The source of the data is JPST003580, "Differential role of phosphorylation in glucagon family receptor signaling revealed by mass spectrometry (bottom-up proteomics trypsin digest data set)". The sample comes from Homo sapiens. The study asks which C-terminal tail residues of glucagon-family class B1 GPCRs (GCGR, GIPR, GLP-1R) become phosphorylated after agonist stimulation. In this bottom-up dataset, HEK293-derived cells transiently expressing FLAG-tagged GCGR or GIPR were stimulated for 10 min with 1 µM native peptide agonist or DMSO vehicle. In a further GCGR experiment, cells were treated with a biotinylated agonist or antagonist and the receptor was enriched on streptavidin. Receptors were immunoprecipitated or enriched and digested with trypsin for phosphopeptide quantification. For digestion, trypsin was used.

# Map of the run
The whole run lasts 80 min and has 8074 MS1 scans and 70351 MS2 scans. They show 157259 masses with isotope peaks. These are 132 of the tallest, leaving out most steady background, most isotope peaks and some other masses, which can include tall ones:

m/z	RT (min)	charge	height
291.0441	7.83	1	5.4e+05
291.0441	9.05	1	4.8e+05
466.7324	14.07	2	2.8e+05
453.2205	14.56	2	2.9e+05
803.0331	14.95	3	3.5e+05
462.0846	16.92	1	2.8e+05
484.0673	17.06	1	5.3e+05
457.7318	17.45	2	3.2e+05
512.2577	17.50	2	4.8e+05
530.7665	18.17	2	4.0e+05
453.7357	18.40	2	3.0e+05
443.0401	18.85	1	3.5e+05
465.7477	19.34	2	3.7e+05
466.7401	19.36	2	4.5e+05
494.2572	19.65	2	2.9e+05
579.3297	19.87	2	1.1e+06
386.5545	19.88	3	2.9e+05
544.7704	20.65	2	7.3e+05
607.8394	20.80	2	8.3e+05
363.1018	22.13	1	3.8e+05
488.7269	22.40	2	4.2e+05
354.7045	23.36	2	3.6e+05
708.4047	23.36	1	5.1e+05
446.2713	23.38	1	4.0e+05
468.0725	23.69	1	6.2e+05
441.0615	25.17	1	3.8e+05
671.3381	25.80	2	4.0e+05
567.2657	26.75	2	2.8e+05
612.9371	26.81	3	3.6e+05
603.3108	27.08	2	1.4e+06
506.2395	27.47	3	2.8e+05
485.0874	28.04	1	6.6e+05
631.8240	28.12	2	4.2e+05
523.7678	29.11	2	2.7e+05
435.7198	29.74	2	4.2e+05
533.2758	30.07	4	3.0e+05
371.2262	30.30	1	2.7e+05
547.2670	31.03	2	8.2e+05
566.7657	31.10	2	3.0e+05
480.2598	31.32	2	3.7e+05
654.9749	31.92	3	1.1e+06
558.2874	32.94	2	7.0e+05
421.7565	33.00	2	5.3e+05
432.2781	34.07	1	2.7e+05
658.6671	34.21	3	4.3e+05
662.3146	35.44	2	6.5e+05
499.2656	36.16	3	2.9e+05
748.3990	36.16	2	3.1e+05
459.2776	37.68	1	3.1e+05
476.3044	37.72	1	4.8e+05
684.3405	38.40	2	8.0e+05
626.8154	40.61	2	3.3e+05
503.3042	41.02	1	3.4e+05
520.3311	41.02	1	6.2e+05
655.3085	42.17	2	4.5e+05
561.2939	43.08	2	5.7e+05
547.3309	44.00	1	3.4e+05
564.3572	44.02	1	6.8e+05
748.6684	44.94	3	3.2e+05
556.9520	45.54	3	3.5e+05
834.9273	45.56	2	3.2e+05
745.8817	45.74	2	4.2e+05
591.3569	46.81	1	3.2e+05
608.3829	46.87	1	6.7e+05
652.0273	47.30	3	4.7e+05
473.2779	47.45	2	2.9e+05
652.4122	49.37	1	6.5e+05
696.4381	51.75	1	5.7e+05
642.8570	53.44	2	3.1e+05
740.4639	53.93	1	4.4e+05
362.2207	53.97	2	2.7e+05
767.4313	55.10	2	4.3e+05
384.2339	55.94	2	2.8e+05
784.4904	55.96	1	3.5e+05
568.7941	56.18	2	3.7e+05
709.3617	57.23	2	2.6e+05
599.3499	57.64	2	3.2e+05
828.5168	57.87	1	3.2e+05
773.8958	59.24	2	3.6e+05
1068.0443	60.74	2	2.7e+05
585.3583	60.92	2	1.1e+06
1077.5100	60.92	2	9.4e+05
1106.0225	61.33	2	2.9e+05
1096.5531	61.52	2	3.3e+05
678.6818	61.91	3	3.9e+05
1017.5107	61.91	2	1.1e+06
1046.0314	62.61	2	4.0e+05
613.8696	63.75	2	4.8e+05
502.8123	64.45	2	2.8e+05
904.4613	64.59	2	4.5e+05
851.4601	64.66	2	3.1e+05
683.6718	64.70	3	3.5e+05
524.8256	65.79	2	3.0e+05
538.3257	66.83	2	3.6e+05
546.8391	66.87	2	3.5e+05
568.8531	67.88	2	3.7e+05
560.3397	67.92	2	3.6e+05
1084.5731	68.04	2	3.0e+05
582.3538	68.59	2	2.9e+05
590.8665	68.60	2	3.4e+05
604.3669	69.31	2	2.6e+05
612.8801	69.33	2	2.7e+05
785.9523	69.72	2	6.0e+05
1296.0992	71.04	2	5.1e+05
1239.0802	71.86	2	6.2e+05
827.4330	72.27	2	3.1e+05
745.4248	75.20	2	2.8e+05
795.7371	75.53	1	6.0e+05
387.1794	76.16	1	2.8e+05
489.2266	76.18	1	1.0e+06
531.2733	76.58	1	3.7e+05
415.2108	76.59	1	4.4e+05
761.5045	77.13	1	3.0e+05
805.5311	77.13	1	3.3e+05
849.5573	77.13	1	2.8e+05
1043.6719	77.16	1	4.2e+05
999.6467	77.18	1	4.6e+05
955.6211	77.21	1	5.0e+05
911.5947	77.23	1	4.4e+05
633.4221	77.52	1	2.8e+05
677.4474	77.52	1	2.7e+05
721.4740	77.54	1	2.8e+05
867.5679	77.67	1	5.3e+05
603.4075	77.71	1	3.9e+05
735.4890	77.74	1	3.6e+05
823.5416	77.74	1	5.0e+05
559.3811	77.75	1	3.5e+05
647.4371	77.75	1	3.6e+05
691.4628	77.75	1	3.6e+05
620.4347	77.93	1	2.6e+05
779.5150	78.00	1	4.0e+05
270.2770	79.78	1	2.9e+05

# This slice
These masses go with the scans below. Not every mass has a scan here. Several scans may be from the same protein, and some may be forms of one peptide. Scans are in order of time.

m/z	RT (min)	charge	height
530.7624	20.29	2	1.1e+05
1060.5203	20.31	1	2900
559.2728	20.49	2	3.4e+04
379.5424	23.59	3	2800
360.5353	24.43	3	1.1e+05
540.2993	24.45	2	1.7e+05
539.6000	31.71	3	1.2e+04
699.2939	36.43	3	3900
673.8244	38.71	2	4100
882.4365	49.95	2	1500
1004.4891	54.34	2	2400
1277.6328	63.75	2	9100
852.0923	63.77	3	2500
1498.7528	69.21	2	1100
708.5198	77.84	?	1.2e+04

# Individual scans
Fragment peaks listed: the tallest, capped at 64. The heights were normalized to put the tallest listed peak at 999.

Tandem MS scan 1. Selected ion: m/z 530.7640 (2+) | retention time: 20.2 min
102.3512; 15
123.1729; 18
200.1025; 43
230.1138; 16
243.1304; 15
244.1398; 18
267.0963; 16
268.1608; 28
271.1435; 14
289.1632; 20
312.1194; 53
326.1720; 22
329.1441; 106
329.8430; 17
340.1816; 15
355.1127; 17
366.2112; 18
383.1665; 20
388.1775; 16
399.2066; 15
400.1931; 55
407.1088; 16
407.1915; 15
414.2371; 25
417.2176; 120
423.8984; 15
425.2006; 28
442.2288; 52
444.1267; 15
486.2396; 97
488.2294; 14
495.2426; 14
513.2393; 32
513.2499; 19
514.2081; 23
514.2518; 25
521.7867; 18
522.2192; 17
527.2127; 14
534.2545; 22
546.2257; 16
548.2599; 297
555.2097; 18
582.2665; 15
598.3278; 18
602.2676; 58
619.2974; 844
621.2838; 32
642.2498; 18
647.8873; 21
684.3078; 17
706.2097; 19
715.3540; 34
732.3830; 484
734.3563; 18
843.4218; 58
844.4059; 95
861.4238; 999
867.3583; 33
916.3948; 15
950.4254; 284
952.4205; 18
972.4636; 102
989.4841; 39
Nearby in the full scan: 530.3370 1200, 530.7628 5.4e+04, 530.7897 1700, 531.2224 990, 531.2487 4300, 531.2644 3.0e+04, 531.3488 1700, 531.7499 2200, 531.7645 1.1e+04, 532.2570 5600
Best match: AQEIAMQNR
Posterior probability: 99%
Peaks accounted for:
200.1025 b2
289.1632 y2
312.1194 b3-NH3
329.1441 b3
399.2066 y3-H2O
400.1931 y3-NH3
414.2371 a4
417.2176 y3
425.2006 b4-NH3
442.2288 b4
486.2396 y8-H2O^2+
495.2426 y8^2+
548.2599 y4
602.2676 y5-NH3
619.2974 y5
715.3540 y6-NH3
732.3830 y6
843.4218 y7-H2O
844.4059 y7-NH3
861.4238 y7
972.4636 y8-NH3
989.4841 y8

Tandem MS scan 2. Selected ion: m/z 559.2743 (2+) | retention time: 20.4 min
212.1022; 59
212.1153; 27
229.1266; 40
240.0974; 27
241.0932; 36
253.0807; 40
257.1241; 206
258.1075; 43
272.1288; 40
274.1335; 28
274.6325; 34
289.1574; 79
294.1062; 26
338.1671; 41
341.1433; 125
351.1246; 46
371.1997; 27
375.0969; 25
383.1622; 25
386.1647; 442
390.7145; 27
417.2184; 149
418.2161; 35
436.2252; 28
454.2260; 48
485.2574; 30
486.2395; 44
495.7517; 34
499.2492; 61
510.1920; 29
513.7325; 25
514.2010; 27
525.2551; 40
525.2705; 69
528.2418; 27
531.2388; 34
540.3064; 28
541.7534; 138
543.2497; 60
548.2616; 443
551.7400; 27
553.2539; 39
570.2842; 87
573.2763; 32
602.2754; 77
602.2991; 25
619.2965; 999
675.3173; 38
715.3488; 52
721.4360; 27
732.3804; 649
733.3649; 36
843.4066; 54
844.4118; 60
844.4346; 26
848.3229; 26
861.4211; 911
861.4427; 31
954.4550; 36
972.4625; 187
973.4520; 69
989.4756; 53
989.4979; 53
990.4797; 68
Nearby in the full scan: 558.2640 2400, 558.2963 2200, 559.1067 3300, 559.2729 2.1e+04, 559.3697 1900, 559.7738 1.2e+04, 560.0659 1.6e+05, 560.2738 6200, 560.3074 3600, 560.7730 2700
Compared with scan 1, this peptide measures about 57.02 Da heavier. Recurring here: that scan's y2, y3, y4, y5, y6, y7 and y8. Shifted by that mass: scan 1's b2 to 257.1241, b3 to 386.1647, b4 to 499.2492.
Best match: (cam)-AQEIAMQNR
Posterior probability: 90%
Peaks accounted for:
229.1266 a2
240.0974 b2-NH3
257.1241 b2
258.1075 int QE
274.6325 y4^2+
289.1574 y2
386.1647 b3
417.2184 y3
486.2395 y8-H2O^2+
499.2492 b4
531.2388 y4-NH3
548.2616 y4
553.2539 b5-NH3
570.2842 b5
602.2754 y5-NH3
619.2965 y5
715.3488 y6-NH3
732.3804 y6
843.4066 y7-H2O
861.4211 y7
972.4625 y8-NH3
989.4756 y8

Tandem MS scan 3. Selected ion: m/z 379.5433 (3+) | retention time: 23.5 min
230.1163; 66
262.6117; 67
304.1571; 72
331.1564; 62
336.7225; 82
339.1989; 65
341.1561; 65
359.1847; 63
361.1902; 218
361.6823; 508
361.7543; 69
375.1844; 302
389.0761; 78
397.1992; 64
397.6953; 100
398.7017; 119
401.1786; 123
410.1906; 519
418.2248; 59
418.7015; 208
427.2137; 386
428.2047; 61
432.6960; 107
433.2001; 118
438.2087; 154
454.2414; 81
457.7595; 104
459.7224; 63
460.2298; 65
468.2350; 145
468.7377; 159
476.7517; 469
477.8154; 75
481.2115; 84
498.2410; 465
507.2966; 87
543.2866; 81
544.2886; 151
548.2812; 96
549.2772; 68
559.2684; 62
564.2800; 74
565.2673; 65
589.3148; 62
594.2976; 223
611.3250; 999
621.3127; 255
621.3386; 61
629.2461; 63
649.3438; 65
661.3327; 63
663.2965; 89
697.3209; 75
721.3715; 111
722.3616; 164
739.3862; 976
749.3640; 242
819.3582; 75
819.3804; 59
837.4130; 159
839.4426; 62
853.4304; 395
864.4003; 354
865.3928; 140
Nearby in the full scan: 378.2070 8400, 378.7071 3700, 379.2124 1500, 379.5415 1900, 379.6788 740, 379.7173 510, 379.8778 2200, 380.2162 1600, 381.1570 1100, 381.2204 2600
Best match: ALVNQLH(cam)ER
Posterior probability: 55%
Alternatives: ALVNQLHE(cam)R - 20%
Peaks accounted for (top candidate):
304.1571 y2
361.1902 y5-H2O^2+
361.6823 y5-NH3^2+
418.7015 y6-NH3^2+
427.2137 y6^2+
468.2350 y7-NH3^2+
468.7377 y7-NH3^2+ isotope
476.7517 y7^2+
481.2115 y3-NH3
498.2410 y3
594.2976 y4-NH3
611.3250 y4
721.3715 y5-H2O
722.3616 y5-NH3
739.3862 y5
853.4304 y6

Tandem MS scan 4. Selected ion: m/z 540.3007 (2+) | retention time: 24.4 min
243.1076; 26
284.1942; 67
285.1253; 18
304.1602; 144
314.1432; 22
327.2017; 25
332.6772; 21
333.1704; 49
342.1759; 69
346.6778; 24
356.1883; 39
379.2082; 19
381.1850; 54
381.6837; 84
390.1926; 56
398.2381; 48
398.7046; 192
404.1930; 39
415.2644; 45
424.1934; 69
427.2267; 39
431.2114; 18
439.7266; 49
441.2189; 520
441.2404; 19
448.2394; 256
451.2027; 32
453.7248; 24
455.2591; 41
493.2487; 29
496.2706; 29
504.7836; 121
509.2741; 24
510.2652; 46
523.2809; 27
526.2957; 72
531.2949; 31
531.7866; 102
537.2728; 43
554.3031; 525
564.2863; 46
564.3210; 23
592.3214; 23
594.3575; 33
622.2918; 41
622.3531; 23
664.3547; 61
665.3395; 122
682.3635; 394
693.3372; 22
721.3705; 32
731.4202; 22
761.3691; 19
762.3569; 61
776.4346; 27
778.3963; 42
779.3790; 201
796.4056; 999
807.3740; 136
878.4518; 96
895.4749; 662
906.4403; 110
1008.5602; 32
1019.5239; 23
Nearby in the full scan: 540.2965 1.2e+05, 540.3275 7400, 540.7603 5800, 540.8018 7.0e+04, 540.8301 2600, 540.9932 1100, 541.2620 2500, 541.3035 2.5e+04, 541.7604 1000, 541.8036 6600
Best match: ALVNQLHER
Posterior probability: 99%
Peaks accounted for:
243.1076 int NQ
284.1942 b3
304.1602 y2
327.2017 int LVN
332.6772 y5-H2O^2+
333.1704 y5-NH3^2+
342.1759 int VNQ
379.2082 int QLH
390.1926 y6-NH3^2+
398.2381 b4
398.7046 y6^2+
424.1934 y3-NH3
439.7266 y7-NH3^2+
441.2189 y3
448.2394 y7^2+
455.2591 int LVNQ
493.2487 int NQLH
496.2706 y8-NH3^2+
504.7836 y8^2+
509.2741 b5-NH3
526.2957 b5
531.2949 prec-H2O^2+
531.7866 prec-NH3^2+
537.2728 y4-NH3
554.3031 y4
622.3531 b6-NH3
664.3547 y5-H2O
665.3395 y5-NH3
682.3635 y5
776.4346 b7
778.3963 y6-H2O
779.3790 y6-NH3
796.4056 y6
878.4518 y7-NH3
895.4749 y7
1008.5602 y8

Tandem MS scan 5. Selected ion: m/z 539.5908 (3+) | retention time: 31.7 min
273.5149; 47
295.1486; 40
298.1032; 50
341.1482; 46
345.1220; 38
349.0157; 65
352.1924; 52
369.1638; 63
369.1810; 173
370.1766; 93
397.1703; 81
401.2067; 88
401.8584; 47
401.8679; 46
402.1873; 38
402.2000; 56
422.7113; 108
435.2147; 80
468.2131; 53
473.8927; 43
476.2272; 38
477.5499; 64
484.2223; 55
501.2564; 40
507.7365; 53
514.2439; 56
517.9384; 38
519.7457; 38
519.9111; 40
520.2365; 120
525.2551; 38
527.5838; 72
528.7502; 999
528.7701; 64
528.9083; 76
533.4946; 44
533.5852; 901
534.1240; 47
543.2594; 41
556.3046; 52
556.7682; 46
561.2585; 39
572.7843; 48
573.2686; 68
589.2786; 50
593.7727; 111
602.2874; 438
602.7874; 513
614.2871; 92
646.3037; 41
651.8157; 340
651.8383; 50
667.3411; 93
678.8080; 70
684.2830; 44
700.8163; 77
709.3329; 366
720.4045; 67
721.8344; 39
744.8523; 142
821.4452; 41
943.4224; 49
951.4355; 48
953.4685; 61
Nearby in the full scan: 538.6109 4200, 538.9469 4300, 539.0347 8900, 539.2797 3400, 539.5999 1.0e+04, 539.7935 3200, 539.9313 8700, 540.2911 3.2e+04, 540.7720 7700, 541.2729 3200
Best match: QADVFPDRDH(cam)FGR
Posterior probability: 60%
Alternatives: QADVFPDRD(cam)HFGR - 10%
Peaks accounted for (top candidate):
298.1032 b3-NH3
397.1703 b4-NH3
422.7113 y6^2+
519.7457 y8-H2O^2+
520.2365 y8-NH3^2+
528.7502 y8^2+
533.5852 prec-H2O^3+
543.2594 b5-H2O
561.2585 b5
593.7727 y9-NH3^2+
602.2874 y9^2+
602.7874 y9^2+ isotope
651.8157 y10^2+
700.8163 y11-NH3^2+
709.3329 y11^2+
721.8344 b12^2+
744.8523 y12^2+

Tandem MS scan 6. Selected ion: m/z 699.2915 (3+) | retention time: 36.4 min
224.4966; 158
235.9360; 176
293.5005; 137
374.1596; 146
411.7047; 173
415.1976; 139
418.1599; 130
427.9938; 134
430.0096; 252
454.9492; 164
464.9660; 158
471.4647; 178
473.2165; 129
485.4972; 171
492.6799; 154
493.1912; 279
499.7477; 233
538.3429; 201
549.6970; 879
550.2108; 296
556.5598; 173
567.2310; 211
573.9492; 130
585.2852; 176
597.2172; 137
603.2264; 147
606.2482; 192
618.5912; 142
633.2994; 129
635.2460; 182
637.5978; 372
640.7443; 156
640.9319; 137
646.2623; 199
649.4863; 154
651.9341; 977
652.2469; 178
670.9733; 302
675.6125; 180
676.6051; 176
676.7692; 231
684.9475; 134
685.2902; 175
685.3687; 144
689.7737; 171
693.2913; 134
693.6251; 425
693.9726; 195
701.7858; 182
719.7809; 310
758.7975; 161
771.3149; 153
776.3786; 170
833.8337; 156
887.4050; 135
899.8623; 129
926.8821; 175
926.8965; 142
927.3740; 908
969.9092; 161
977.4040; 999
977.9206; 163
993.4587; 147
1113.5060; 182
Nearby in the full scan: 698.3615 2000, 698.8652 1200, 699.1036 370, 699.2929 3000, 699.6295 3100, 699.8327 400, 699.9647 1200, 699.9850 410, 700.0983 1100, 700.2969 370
Best match: AATGEEVSAEDLGGADLHC(cam)R, carrying a calcium ion in place of two protons (+37.947 Da) at an undetermined site
Posterior probability: 40%
Peaks accounted for:
499.7477 y9^2+
585.2852 y4
640.7443 y11^2+
651.9341 y18^3+
675.6125 y19^3+
693.2913 prec-H2O^3+
693.6251 prec-NH3^3+
719.7809 y13^2+
833.8337 y15^2+
926.8821 y17^2+
977.4040 y18^2+
1113.5060 y10

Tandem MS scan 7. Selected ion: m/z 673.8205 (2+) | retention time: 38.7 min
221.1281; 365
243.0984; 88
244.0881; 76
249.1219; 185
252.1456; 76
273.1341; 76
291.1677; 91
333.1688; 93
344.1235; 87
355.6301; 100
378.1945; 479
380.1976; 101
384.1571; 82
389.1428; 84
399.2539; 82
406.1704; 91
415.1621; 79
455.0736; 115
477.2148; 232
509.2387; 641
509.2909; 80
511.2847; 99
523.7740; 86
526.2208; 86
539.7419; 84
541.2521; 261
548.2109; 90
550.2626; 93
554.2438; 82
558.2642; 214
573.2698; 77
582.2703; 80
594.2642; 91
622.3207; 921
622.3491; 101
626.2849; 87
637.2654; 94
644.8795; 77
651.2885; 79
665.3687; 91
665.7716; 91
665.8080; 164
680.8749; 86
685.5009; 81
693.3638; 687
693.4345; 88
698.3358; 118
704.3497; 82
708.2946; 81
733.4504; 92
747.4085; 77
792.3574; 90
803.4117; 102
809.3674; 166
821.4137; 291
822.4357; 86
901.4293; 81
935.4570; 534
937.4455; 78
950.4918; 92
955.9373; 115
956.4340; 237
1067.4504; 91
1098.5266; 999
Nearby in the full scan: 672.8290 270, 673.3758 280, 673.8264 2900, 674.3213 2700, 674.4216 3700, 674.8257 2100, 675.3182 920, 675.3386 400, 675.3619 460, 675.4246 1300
Best match: no reliable match

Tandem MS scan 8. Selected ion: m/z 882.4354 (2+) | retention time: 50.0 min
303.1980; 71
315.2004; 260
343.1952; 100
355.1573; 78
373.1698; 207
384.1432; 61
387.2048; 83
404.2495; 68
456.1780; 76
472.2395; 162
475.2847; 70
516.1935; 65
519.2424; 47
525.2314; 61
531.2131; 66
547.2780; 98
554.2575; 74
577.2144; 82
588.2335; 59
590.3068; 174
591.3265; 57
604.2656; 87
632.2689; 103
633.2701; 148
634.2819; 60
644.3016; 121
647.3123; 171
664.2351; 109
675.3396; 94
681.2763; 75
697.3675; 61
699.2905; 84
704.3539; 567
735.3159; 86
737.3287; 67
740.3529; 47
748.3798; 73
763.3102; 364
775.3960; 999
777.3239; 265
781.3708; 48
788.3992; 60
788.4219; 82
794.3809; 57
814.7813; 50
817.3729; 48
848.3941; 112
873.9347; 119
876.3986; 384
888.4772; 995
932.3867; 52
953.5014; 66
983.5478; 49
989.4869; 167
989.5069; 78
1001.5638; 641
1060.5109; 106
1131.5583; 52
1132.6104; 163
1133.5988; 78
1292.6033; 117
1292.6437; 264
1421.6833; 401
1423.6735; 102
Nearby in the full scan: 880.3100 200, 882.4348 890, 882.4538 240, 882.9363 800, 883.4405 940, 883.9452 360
Best match: unidentified

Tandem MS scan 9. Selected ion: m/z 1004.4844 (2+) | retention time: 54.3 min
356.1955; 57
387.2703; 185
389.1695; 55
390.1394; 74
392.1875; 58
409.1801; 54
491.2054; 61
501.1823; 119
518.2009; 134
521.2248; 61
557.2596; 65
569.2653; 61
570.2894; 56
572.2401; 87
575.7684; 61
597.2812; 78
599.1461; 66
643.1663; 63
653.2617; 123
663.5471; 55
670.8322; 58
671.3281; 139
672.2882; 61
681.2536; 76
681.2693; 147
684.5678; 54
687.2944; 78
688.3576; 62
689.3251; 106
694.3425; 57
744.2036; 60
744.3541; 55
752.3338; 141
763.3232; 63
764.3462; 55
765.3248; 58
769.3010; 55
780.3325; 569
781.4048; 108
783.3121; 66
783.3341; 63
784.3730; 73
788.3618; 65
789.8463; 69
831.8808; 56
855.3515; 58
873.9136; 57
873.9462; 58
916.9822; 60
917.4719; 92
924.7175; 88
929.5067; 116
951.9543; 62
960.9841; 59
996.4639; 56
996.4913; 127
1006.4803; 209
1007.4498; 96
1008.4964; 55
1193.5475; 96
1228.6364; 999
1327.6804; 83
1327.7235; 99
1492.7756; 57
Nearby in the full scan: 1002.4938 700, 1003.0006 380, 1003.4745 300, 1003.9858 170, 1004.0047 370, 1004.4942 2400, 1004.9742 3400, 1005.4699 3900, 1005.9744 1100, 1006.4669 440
Best match: C(cam)TAGGAYVPAMADENIIVR
Posterior probability: 90%
Peaks accounted for:
387.2703 y3
390.1394 b4
518.2009 b6
681.2693 b7
780.3325 b8
781.4048 y14^2+
873.9462 y17^2+
929.5067 y8
1228.6364 y11
1327.7235 y12

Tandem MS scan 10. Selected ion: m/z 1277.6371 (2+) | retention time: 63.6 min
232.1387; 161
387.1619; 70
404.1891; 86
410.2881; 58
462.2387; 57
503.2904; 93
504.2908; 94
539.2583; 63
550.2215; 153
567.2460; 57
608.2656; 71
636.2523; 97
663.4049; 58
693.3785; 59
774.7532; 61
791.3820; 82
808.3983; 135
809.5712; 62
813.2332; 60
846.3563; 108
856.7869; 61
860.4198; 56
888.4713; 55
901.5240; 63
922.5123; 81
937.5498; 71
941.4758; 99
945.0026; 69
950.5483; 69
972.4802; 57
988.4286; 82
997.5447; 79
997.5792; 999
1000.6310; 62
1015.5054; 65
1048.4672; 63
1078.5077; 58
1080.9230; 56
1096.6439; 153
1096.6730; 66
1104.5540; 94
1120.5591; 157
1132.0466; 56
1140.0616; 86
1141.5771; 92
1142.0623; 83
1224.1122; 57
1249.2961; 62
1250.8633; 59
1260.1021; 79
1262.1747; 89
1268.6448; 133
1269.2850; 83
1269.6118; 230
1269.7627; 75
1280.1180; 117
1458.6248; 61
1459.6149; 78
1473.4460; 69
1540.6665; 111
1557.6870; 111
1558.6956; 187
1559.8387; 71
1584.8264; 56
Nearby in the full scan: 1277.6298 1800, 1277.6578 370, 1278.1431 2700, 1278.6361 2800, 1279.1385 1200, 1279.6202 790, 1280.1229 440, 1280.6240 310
Best match: QFAGYQLYDNEEVPGGGIITGIGR
Posterior probability: 90%
Peaks accounted for:
232.1387 y2
387.1619 b4-NH3
404.1891 b4
503.2904 y5
539.2583 a5
550.2215 b5-NH3
567.2460 b5
791.3820 b7-NH3
808.3983 b7
997.5792 y11
1096.6439 y12
1104.5540 y21^2+
1140.0616 y22^2+
1268.6448 prec-H2O^2+
1458.6248 b12
1540.6665 b13-NH3
1557.6870 b13
1558.6956 b13 isotope

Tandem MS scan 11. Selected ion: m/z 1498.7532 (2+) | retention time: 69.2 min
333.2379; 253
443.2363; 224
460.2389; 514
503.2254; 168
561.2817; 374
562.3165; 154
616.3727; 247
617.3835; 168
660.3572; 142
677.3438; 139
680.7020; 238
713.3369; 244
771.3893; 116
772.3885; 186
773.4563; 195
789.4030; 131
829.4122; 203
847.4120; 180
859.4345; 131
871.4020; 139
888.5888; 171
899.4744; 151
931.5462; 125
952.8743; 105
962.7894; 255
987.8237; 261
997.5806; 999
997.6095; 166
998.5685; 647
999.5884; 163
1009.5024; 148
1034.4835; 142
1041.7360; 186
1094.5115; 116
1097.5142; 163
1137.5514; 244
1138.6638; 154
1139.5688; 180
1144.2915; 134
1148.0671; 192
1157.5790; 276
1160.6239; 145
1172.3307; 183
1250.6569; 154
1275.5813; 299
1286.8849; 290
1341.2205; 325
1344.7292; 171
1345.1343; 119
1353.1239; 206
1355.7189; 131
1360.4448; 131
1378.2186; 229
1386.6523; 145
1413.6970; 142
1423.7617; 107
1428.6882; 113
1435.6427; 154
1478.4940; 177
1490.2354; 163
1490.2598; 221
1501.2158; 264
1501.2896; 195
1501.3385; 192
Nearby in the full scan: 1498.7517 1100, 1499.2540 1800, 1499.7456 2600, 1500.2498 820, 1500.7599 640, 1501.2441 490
Best match: LELSQFAGYQLYDNEEVPGGGIITGIGR
Posterior probability: 60%
Peaks accounted for:
616.3727 y6
771.3893 b7-H2O
772.3885 b7-NH3
789.4030 b7
829.4122 b8-NH3
997.5806 y11
1009.5024 b9
1137.5514 b10
1250.6569 b11
1413.6970 b12
1490.2354 prec-NH3^2+

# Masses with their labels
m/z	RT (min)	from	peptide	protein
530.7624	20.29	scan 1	AQEIAMQNR	MCCC2
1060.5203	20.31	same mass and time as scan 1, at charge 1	AQEIAMQNR	MCCC2
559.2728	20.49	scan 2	(cam)-AQEIAMQNR	MCCC2
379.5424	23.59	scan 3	ALVNQLH(cam)ER (uncertain)	MCCC2, if the peptide is right
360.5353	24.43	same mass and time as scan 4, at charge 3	ALVNQLHER	MCCC2
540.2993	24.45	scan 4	ALVNQLHER	MCCC2
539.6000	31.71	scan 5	QADVFPDRDH(cam)FGR (uncertain)	MCCC2, if the peptide is right
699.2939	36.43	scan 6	AATGEEVSAEDLGGADLHC(cam)R, carrying a calcium ion in place of two protons (+37.947 Da) at an undetermined site (only a guess)	MCCC2, if the peptide is right
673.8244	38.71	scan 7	unassigned	-
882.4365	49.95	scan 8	unassigned	-
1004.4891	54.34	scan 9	C(cam)TAGGAYVPAMADENIIVR	MCCC2
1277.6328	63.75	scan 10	QFAGYQLYDNEEVPGGGIITGIGR	MCCC2
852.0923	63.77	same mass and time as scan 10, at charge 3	QFAGYQLYDNEEVPGGGIITGIGR	MCCC2
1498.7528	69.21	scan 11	LELSQFAGYQLYDNEEVPGGGIITGIGR (uncertain)	MCCC2, if the peptide is right
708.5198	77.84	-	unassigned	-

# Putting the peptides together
- Scans 1, 2, 4, 9 and 10: 4 peptides of Methylcrotonoyl-CoA carboxylase beta chain, mitochondrial (MCCC2, Q9HCC0). These scans cover residues 51-59, 102-125, 156-164 and 216-234 of its 563 residues. Scans 3, 5, 6 and 11 may belong here too.